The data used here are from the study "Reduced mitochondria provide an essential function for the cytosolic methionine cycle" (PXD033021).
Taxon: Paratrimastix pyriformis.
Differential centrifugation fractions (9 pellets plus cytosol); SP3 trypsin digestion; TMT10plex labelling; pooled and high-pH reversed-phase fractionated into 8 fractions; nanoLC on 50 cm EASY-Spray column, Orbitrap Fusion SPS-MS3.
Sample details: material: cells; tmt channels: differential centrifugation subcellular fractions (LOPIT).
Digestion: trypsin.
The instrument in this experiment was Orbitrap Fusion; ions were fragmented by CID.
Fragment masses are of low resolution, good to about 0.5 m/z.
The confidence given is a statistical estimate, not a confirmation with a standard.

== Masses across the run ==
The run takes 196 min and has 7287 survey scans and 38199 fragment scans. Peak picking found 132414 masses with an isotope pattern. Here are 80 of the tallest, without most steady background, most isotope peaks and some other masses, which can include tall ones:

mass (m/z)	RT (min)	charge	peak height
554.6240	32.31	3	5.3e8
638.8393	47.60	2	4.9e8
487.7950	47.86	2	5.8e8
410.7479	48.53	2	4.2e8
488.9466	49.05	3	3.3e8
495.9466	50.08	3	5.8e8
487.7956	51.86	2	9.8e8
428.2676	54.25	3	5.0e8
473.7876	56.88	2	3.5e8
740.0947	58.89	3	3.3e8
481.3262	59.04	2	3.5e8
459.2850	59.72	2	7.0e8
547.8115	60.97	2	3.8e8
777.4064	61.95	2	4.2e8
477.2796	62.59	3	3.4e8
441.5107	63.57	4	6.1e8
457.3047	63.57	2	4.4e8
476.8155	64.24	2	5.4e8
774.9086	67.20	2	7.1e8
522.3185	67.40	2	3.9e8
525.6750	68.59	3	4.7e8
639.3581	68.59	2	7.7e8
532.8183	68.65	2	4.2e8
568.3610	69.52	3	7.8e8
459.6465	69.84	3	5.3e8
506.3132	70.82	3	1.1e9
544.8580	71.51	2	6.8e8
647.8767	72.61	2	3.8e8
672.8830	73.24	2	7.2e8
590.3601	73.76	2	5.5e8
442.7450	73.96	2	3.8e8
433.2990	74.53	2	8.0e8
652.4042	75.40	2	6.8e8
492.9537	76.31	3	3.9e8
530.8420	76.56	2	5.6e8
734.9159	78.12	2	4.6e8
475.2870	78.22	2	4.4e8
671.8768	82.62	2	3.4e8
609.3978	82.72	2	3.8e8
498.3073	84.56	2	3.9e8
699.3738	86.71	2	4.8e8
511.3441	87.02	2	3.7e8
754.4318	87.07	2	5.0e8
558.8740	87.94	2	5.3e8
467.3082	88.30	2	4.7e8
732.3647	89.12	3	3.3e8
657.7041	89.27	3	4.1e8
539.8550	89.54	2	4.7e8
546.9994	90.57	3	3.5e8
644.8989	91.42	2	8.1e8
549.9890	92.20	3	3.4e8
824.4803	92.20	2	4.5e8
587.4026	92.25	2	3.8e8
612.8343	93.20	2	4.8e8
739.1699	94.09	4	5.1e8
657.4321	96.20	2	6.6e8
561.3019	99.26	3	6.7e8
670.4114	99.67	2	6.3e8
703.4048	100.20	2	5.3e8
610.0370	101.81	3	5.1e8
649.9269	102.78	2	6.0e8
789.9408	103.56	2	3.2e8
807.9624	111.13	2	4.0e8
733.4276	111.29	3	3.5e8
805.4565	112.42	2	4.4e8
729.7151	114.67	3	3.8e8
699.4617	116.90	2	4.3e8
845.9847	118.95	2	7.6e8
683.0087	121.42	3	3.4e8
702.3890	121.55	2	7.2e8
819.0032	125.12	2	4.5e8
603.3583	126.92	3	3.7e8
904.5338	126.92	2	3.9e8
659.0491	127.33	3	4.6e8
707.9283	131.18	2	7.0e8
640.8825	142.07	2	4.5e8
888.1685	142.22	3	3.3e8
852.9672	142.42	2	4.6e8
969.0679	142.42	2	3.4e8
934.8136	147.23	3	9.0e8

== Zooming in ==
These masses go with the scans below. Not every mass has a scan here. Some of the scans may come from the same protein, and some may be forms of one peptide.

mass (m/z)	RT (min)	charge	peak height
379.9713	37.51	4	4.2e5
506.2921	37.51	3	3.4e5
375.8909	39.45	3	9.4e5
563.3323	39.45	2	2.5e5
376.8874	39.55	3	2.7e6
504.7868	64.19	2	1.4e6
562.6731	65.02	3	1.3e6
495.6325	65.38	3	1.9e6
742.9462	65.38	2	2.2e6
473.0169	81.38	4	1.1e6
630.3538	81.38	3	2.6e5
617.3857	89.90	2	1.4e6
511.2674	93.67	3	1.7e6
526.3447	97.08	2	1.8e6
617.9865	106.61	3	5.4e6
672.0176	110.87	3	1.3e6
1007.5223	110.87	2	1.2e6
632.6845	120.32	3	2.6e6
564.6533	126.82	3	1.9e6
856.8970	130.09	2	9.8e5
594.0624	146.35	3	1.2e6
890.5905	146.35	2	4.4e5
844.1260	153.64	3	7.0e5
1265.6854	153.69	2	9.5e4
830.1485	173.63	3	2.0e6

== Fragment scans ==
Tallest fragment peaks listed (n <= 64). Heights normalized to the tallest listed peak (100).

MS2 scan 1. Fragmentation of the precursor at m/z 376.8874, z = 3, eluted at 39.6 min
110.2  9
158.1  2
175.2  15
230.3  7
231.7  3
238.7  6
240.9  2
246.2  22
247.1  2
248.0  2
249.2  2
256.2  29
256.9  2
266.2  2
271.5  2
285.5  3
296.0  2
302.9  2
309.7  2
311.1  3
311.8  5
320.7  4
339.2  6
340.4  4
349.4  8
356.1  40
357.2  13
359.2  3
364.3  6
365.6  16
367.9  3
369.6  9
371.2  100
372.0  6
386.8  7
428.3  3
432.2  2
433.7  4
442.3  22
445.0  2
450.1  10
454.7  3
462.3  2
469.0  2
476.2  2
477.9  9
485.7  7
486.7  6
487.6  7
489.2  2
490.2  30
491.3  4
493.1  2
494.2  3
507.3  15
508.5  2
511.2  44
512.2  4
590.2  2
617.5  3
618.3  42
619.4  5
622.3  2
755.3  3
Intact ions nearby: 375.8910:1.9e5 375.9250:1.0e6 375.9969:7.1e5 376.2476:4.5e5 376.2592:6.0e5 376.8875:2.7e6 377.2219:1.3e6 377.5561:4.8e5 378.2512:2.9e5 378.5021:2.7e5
Ion assignments: 175.2 y1, 246.2 y2, 511.2 y4, 256.2 y4(2+), 490.2 b2, 618.3 b3, 755.3 b4, 442.3 b5(2+), 477.9 b6(2+), 356.1 y3-H2O, 494.2 y4-NH3, 369.6 b4-H2O(2+) or b4-NH3(2+), 371.2 precursor-H2O(3+), 110.2 imm. H, 491.3 b2+i, 512.2 y4+i, 619.4 b3+i
First choice: [+229.1629]-FLQHQAR
Certainty: 80%
Runners-up: n/a
Source protein: Mannosyl-oligosaccharide glucosidase (PAPYR_18, A0ABQ8UWK2), if the peptide is right

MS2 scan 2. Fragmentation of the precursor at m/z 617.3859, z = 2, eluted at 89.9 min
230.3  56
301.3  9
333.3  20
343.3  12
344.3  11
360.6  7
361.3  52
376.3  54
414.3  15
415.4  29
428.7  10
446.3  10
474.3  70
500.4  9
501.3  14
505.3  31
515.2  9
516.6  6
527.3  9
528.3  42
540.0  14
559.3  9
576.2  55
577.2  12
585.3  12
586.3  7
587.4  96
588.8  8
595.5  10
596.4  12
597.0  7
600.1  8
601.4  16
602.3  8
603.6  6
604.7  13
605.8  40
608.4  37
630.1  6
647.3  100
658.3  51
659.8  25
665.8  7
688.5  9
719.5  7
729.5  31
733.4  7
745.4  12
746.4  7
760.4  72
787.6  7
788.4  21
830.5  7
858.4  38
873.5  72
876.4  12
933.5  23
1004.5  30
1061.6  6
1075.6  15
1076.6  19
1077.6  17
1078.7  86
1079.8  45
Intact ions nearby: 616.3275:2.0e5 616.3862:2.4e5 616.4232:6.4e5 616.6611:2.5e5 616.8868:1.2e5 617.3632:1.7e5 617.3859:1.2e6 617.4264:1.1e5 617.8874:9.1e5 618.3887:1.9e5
Ion assignments: 376.3 y1, 505.3 y2, 576.2 y3, 647.3 y4, 760.4 y5, 873.5 y6, 361.3 b1, 474.3 b2, 587.4 b3, 658.3 b4, 729.5 b5, 858.4 b6, 333.3 a1, 446.3 a2, 830.5 a6, 559.3 a3 or y3-NH3, 608.4 precursor-H2O(2+), 577.2 y3+i
First choice: [+229.1629]-MLLAAEK[+229.1629]
Certainty: 99%
Runners-up: n/a
Source protein: RNA helicase (PAPYR_7523, A0ABQ8UGY0)

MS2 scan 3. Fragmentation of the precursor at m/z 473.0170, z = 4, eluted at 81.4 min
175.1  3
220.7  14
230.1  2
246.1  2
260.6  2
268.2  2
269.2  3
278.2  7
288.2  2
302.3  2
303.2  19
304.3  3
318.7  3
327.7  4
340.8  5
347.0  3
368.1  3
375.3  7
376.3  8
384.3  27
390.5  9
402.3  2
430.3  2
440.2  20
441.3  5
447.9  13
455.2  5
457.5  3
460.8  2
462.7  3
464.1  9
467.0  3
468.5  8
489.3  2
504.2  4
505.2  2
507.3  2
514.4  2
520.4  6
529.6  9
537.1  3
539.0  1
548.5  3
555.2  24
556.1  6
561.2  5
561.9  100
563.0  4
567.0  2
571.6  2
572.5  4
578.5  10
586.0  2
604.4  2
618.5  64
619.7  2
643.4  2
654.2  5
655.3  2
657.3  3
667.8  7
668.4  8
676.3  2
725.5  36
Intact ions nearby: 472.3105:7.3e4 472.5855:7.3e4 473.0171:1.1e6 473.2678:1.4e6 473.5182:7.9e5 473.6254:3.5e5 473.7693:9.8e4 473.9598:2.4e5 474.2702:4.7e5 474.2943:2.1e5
Ion assignments: 175.1 y1, 303.2 y3, 440.2 y4, 220.7 y4(2+), 555.2 y5, 654.2 y6, 327.7 y6(2+), 384.3 y7(2+), 578.5 y10(2+), 447.9 b3(2+), 561.9 b5(2+), 618.5 b6(2+), 725.5 b8(2+), 529.6 b9(3+), 441.3 y4+i, 556.1 y5+i, 655.3 y6+i
First choice: [+229.1629]-K[+229.1629]FC[+57.0215]LDLVDHGAR
Certainty: 99%
Runners-up: n/a
Source protein: Uncharacterized protein (PAPYR_12269, A0ABQ8U244)

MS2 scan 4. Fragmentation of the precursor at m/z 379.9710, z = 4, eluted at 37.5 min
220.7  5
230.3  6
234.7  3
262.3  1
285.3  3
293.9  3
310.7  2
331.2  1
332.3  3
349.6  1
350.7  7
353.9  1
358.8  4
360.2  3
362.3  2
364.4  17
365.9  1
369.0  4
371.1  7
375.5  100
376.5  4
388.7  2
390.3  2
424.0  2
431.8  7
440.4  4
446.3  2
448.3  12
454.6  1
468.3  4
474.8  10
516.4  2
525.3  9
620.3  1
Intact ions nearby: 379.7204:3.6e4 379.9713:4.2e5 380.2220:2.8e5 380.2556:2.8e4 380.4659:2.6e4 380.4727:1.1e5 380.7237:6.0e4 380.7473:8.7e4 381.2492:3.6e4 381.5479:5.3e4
Ion assignments: 446.3 y5(2+), 474.8 y6(2+), 525.3 y7(2+), 468.3 b2, 234.7 b2(2+), 285.3 b3(2+), 375.5 precursor-H2O(4+)
First choice: [+229.1629]-THTGDRPFK[+229.1629]
Certainty: 95%
Runners-up: n/a
Source protein: Zinc finger protein (PAPYR_7036, A0ABQ8UDX1)

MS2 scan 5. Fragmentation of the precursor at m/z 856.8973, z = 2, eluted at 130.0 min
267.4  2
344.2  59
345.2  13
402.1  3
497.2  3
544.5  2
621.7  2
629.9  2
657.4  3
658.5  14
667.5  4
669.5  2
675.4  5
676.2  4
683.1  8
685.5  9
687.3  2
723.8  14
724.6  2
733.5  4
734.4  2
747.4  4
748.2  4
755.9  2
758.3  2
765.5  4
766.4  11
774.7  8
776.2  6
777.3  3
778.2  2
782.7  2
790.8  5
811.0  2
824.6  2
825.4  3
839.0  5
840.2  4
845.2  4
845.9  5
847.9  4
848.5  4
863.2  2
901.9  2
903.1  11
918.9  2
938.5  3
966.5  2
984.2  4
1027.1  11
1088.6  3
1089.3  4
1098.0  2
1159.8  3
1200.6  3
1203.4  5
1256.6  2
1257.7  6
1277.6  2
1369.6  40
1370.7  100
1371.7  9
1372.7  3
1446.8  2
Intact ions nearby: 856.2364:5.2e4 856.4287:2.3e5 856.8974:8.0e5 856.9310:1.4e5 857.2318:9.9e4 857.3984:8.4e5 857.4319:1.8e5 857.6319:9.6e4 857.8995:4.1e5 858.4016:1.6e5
Ion assignments: 344.2 y3, 687.3 y6, 402.1 b2, 1256.6 b9, 1369.6 b10, 758.3 b5-H2O, 847.9 precursor-H2O(2+)
First choice: [+229.1629]-GDPNYSYDDIPDL
Certainty: 70%
Runners-up: n/a
Source protein: Transmembrane protein 230 (PAPYR_876, A0ABQ8UT19), if the peptide is right

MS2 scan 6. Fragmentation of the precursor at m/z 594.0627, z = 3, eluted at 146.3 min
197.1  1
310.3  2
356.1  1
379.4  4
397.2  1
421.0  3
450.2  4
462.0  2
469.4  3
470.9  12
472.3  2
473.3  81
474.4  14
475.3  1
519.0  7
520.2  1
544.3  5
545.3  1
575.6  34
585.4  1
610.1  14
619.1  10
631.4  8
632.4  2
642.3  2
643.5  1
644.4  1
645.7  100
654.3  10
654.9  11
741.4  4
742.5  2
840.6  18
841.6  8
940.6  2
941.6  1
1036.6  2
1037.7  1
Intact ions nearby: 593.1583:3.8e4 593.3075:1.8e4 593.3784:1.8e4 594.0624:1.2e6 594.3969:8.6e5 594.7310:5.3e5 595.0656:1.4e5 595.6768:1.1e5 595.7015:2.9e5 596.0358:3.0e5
Ion assignments: 473.3 y2, 544.3 y3, 631.4 y4, 940.6 y7, 470.9 y7(2+), 741.4 b5, 840.6 b6, 421.0 b6(2+), 469.4 b7(2+), 519.0 b8(2+), 575.6 b9(2+), 619.1 b10(2+), 654.9 b11(2+), 610.1 b10-H2O(2+), 645.7 b11-H2O(2+), 474.4 y2+i, 545.3 y3+i, 632.4 y4+i, 742.5 b5+i, 841.6 b6+i, 941.6 y7+i
First choice: [+229.1629]-LSVLVVPVLSAPK[+229.1629]
Certainty: 99%
Runners-up: n/a
Source protein: Leucine-rich repeat-containing protein 16 (PAPYR_6474, A0ABQ8UF81)

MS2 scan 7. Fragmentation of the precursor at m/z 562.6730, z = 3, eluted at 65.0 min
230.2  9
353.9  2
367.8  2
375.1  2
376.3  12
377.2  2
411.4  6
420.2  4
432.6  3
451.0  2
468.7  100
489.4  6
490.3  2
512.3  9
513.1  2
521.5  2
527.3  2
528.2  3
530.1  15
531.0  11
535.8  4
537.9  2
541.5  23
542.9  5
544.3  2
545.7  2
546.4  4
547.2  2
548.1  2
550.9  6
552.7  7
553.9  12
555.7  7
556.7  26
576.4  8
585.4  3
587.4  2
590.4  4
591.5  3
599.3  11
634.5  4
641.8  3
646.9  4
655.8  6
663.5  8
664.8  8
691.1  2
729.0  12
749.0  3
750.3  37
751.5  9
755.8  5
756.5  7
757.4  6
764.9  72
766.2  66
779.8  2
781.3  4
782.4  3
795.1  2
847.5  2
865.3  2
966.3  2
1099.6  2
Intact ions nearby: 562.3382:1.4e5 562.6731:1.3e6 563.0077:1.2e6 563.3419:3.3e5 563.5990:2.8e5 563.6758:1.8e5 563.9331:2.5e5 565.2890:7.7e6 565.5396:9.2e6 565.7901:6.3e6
Ion assignments: 376.3 y1, 489.4 y2, 576.4 y3, 663.5 y4, 750.3 y5, 1099.6 y8, 587.4 b1, 468.7 b4(2+), 512.3 b5(2+), 599.3 b7(2+), 541.5 y8-H2O(2+), 556.7 precursor-H2O(3+), 377.2 y1+i, 490.3 y2+i, 751.5 y5+i
First choice: [+229.1629]-K[+229.1629]FSDSSSLK[+229.1629]
Certainty: 99%
Runners-up: n/a
Source protein: Zinc finger protein (PAPYR_7036, A0ABQ8UDX1)

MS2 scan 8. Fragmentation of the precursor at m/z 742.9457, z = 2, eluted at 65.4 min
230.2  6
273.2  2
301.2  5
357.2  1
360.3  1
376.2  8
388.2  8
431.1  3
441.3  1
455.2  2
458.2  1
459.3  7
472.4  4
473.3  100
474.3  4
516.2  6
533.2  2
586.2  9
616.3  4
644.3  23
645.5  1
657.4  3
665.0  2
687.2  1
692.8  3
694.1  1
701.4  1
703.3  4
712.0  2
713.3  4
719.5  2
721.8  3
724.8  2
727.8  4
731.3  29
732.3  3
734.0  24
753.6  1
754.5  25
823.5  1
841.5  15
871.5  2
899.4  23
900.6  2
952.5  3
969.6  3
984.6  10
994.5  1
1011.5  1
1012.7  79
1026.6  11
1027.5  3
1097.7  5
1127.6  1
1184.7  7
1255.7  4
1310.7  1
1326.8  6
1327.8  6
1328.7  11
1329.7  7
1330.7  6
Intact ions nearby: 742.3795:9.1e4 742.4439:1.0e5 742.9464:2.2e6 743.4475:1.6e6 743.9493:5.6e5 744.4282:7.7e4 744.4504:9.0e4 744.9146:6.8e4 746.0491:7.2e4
Ion assignments: 376.2 y1, 473.3 y2, 586.2 y3, 657.4 y4, 754.5 y5, 841.5 y6, 969.6 y7, 1026.6 y8, 1097.7 y9, 1184.7 y10, 301.2 b1, 388.2 b2, 459.3 b3, 516.2 b4, 644.3 b5, 731.3 b6, 899.4 b8, 1012.7 b9, 455.2 y2-H2O, 823.5 y6-H2O, 952.5 y7-NH3, 713.3 b6-H2O, 994.5 b9-H2O, 273.2 a1, 616.3 a5, 703.3 a6, 871.5 a8, 984.6 a9, 734.0 precursor-H2O(2+), 474.3 y2+i, 645.5 b5+i, 732.3 b6+i, 900.6 b8+i, 1027.5 y8+i
First choice: [+229.1629]-ASAGQSPALPK[+229.1629]
Certainty: 99%
Runners-up: n/a
Source protein: Zinc finger protein (PAPYR_7036, A0ABQ8UDX1)

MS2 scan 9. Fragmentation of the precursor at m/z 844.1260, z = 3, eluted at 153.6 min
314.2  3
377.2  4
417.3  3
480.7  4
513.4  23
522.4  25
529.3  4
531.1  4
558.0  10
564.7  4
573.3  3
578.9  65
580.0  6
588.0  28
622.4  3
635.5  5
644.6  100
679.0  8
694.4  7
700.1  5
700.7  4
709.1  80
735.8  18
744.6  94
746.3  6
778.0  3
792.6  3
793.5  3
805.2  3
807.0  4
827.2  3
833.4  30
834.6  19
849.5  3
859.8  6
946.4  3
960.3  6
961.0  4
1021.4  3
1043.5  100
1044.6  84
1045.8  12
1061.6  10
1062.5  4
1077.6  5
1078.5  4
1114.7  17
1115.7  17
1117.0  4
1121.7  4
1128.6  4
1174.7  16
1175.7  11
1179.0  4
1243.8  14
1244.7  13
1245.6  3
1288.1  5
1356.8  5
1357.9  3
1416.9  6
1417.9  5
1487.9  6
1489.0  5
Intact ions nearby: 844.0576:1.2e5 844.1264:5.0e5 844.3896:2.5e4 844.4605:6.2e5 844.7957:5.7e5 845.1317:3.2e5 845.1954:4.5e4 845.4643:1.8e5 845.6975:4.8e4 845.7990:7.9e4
Ion assignments: 573.3 y5, 833.4 y7, 417.3 y7(2+), 1043.5 y9, 522.4 y9(2+), 1114.7 y10, 558.0 y10(2+), 1243.8 y11, 622.4 y11(2+), 1356.8 y12, 679.0 y12(2+), 529.3 b3, 1061.6 b8, 1174.7 b9, 588.0 b9(2+), 1416.9 b11, 709.1 b11(2+), 1487.9 b12, 744.6 b12(2+), 849.5 b14(2+), 635.5 b10-H2O(2+), 700.1 b11-H2O(2+), 644.6 b10(2+) or b4, 735.8 y13(2+) or b12-H2O(2+), 1044.6 y9+i, 1062.5 b8+i, 1175.7 b9+i, 1244.7 y11+i, 1357.9 y12+i, 1417.9 b11+i, 1489.0 b12+i
First choice: [+229.1629]-DALDTNTTLIEAPLPYGDLLR
Certainty: 99%
Runners-up: n/a
Source protein: Leucine-rich repeat-containing protein 16 (PAPYR_6474, A0ABQ8UF81)

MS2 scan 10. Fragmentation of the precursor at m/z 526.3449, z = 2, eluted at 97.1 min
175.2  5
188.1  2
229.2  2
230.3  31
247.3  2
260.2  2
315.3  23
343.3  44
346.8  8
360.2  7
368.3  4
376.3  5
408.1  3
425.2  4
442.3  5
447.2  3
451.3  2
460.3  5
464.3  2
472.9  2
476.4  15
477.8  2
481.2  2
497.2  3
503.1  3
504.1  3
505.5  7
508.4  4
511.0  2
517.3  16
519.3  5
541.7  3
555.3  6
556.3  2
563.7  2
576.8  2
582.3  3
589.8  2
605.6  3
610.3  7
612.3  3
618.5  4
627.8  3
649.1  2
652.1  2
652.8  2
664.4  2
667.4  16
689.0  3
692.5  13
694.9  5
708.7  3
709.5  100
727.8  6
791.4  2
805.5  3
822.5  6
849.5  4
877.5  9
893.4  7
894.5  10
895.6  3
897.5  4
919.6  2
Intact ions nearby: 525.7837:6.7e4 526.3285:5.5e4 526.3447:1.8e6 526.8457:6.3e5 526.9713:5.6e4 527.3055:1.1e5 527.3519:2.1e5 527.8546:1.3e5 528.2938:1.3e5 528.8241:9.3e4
Ion assignments: 175.2 y1, 442.3 y4, 555.3 y5, 612.3 y6, 709.5 y7, 343.3 b1, 497.2 b3, 610.3 b4, 667.4 b5, 877.5 b7, 425.2 y4-NH3, 692.5 y7-NH3, 315.3 a1, 517.3 precursor-H2O(2+), 556.3 y5+i
First choice: [+229.1629]-LPGLGPIR
Certainty: 90%
Runners-up: n/a
Source protein: Uncharacterized protein (PAPYR_2963, A0ABQ8UT65)

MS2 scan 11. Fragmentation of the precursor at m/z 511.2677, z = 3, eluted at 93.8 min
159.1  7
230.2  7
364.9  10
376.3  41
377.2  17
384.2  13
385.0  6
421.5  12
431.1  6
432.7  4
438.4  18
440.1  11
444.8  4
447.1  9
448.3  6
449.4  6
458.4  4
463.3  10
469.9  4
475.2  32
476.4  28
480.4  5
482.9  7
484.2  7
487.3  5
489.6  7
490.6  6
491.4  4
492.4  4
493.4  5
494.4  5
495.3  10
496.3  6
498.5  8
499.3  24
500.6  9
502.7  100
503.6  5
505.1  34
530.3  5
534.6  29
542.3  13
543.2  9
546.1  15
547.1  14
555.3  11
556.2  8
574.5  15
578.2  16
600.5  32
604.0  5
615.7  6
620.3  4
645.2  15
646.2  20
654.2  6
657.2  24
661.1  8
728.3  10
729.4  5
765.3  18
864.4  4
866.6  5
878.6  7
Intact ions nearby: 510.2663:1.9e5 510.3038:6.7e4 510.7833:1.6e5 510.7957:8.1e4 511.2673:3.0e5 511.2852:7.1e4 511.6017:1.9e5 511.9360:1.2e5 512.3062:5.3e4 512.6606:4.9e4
Compared with scan 3, the neutral mass is about 357.26 Da lighter. Shared peaks include that scan's y4, y5, y6, y7(2+) and y10(2+).
Ion assignments: 440.1 y4, 555.3 y5, 654.2 y6, 384.2 y7(2+), 498.5 y9(2+), 578.2 y10(2+), 765.3 b4, 878.6 b5, 505.1 precursor-H2O(3+)
First choice: [+229.1629]-FC[+57.0215]LDLVDHGAR
Certainty: 99%
Runners-up: n/a
Source protein: Uncharacterized protein (PAPYR_12269, A0ABQ8U244)

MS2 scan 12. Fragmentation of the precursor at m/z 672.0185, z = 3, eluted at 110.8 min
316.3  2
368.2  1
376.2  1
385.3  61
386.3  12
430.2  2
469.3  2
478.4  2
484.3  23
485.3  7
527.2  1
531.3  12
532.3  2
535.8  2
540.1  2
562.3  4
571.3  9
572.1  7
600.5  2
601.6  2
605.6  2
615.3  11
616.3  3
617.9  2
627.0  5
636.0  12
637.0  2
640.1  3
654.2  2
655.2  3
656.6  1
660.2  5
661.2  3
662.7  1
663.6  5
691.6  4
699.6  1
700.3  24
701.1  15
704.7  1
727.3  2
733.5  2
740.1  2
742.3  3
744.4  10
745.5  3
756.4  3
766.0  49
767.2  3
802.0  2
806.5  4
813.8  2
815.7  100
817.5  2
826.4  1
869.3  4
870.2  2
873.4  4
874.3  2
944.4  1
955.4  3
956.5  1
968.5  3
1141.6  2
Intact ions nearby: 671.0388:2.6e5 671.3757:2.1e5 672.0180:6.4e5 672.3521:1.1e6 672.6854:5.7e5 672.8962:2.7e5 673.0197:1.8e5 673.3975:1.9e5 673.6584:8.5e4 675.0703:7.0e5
Ion assignments: 385.3 y3, 484.3 y4, 615.3 y5, 744.4 y6, 873.4 y7, 944.4 y8, 742.3 y13(2+), 531.3 b3, 955.4 b7, 535.8 b8(2+), 1141.6 b9, 571.3 b9(2+), 636.0 b10(2+), 700.3 b11(2+), 766.0 b12(2+), 815.7 b13(2+), 562.3 b9-H2O(2+), 627.0 b10-H2O(2+), 806.5 b13-H2O(2+), 386.3 y3+i, 485.3 y4+i, 532.3 b3+i, 616.3 y5+i, 745.5 y6+i, 874.3 y7+i, 956.5 b7+i
First choice: [+229.1629]-ISTPPTEDAEEMVPLR
Certainty: 99%
Runners-up: n/a
Source protein: Transmembrane protein 230 (PAPYR_876, A0ABQ8UT19)

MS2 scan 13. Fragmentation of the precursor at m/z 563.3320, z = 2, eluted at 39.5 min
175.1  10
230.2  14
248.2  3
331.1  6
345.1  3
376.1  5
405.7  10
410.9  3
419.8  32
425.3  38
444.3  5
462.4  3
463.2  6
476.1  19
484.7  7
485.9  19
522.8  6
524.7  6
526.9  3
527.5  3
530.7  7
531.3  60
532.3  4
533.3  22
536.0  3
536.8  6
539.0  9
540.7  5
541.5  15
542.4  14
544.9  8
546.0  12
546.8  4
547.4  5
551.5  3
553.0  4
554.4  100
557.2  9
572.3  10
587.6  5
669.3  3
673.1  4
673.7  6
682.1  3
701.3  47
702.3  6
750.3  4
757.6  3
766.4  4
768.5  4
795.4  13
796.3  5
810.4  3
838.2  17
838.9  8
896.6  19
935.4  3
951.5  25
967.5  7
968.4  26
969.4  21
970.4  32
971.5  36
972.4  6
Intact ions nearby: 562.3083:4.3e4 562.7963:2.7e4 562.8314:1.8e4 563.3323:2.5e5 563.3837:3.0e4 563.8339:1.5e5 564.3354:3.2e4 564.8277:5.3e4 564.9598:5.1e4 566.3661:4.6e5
Ion assignments: 175.1 y1, 425.3 y3, 795.4 y6, 331.1 b1, 444.3 b2, 572.3 b3, 701.3 b4, 419.8 b5(2+), 951.5 b6, 476.1 b6(2+), 554.4 precursor-H2O(2+), 702.3 b4+i, 796.3 y6+i
First choice: [+229.1629]-TLQEHIR
Certainty: 99%
Runners-up: n/a
Source protein: Zinc finger protein (PAPYR_7036, A0ABQ8UDX1)

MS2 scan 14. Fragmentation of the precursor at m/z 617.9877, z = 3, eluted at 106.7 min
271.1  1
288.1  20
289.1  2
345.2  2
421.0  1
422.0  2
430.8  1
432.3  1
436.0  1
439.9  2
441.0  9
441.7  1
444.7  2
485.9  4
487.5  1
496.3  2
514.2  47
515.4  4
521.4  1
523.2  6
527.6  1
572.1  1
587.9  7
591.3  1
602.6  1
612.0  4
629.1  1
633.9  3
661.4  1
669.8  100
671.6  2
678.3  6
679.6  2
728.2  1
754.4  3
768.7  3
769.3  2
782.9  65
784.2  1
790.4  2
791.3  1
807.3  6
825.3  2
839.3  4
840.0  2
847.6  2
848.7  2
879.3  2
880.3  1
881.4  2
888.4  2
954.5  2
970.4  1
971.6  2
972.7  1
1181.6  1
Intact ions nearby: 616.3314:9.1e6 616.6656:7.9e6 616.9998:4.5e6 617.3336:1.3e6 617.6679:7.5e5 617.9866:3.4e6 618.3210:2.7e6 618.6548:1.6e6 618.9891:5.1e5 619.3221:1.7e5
Ion assignments: 288.1 y2, 514.2 y4, 523.2 y8(2+), 587.9 y9(2+), 754.4 y12(2+), 345.2 b1, 678.3 b4, 807.3 b5, 669.8 b9(2+), 782.9 b11(2+), 839.3 b12(2+), 881.4 y7-NH3, 441.0 y7-H2O(2+), 612.0 precursor-H2O(3+), 515.4 y4+i
First choice: [+229.1629]-DFGEEFLRDPELR
Certainty: 99%
Runners-up: n/a
Source protein: Mannosyl-oligosaccharide glucosidase (PAPYR_18, A0ABQ8UWK2)

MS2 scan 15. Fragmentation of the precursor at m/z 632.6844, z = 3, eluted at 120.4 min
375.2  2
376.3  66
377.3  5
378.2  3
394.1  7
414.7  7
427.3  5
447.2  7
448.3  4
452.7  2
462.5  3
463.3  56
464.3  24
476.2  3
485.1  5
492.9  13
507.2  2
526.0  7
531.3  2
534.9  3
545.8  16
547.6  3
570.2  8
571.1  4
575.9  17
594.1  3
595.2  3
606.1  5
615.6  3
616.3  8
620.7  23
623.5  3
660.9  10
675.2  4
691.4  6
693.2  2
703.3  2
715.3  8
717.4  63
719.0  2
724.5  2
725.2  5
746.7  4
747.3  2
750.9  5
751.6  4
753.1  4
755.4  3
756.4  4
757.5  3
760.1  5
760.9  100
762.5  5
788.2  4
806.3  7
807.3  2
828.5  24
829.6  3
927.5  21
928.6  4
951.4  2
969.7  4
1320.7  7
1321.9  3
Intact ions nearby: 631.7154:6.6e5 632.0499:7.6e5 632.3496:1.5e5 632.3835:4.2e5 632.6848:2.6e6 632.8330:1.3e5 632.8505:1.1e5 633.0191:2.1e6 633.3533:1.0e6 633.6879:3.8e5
Ion assignments: none
First choice: not identified

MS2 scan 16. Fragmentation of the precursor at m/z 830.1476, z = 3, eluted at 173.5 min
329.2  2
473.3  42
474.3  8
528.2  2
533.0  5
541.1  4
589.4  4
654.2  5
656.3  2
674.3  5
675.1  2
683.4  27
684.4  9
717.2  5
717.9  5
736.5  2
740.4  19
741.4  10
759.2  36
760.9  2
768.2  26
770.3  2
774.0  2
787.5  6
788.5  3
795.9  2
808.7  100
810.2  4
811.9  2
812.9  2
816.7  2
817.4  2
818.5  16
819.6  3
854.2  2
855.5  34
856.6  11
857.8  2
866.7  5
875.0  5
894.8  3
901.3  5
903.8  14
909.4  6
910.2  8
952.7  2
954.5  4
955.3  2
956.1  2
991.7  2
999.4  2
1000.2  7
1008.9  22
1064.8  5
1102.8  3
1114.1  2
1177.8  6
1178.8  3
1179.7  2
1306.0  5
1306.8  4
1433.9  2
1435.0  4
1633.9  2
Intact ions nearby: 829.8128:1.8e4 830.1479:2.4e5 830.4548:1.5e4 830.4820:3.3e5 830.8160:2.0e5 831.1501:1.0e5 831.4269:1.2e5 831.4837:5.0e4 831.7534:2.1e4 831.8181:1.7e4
Ion assignments: none
First choice: none found

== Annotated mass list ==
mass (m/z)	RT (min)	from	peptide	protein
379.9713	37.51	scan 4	[+229.1629]-THTGDRPFK[+229.1629]	Zinc finger protein (A0ABQ8UDX1)
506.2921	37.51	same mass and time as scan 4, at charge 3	[+229.1629]-THTGDRPFK[+229.1629]	Zinc finger protein (A0ABQ8UDX1)
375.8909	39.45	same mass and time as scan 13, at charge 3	[+229.1629]-TLQEHIR	Zinc finger protein (A0ABQ8UDX1)
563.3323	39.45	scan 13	[+229.1629]-TLQEHIR	Zinc finger protein (A0ABQ8UDX1)
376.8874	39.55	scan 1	[+229.1629]-FLQHQAR (uncertain)	Mannosyl-oligosaccharide glucosidase (A0ABQ8UWK2), if the peptide is right
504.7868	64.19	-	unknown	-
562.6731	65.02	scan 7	[+229.1629]-K[+229.1629]FSDSSSLK[+229.1629]	Zinc finger protein (A0ABQ8UDX1)
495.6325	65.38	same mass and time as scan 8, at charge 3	[+229.1629]-ASAGQSPALPK[+229.1629]	Zinc finger protein (A0ABQ8UDX1)
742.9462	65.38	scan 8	[+229.1629]-ASAGQSPALPK[+229.1629]	Zinc finger protein (A0ABQ8UDX1)
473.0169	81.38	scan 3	[+229.1629]-K[+229.1629]FC[+57.0215]LDLVDHGAR	Uncharacterized protein (A0ABQ8U244)
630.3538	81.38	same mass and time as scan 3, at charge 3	[+229.1629]-K[+229.1629]FC[+57.0215]LDLVDHGAR	Uncharacterized protein (A0ABQ8U244)
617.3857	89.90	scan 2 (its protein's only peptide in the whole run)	[+229.1629]-MLLAAEK[+229.1629]	RNA helicase (A0ABQ8UGY0) (rests on one peptide)
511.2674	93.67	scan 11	[+229.1629]-FC[+57.0215]LDLVDHGAR	Uncharacterized protein (A0ABQ8U244)
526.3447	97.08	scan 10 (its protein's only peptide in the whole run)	[+229.1629]-LPGLGPIR	Uncharacterized protein (A0ABQ8UT65) (rests on one peptide)
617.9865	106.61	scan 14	[+229.1629]-DFGEEFLRDPELR	Mannosyl-oligosaccharide glucosidase (A0ABQ8UWK2)
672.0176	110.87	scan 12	[+229.1629]-ISTPPTEDAEEMVPLR	Transmembrane protein 230 (A0ABQ8UT19)
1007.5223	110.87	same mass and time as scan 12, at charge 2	[+229.1629]-ISTPPTEDAEEMVPLR	Transmembrane protein 230 (A0ABQ8UT19)
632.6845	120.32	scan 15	unknown	-
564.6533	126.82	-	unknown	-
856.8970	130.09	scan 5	[+229.1629]-GDPNYSYDDIPDL (uncertain)	Transmembrane protein 230 (A0ABQ8UT19), if the peptide is right
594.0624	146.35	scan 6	[+229.1629]-LSVLVVPVLSAPK[+229.1629]	Leucine-rich repeat-containing protein 16 (A0ABQ8UF81)
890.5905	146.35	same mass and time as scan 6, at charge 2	[+229.1629]-LSVLVVPVLSAPK[+229.1629]	Leucine-rich repeat-containing protein 16 (A0ABQ8UF81)
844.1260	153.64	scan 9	[+229.1629]-DALDTNTTLIEAPLPYGDLLR	Leucine-rich repeat-containing protein 16 (A0ABQ8UF81)
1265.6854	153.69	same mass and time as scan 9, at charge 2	[+229.1629]-DALDTNTTLIEAPLPYGDLLR	Leucine-rich repeat-containing protein 16 (A0ABQ8UF81)
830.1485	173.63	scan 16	unknown	-

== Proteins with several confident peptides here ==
- Scans 3 and 11: 2 peptides of Uncharacterized protein (PAPYR_12269, A0ABQ8U244). These scans cover residues 171-182 of its 324 residues.
- Scans 4, 7, 8 and 13: 4 peptides of Zinc finger protein (PAPYR_7036, A0ABQ8UDX1). These scans cover residues 110-125, 164-172 and 611-621 of its 635 residues.
- Scans 6 and 9: 2 peptides of Leucine-rich repeat-containing protein 16 (PAPYR_6474, A0ABQ8UF81). These scans cover residues 601-621 and 682-694 of its 1009 residues.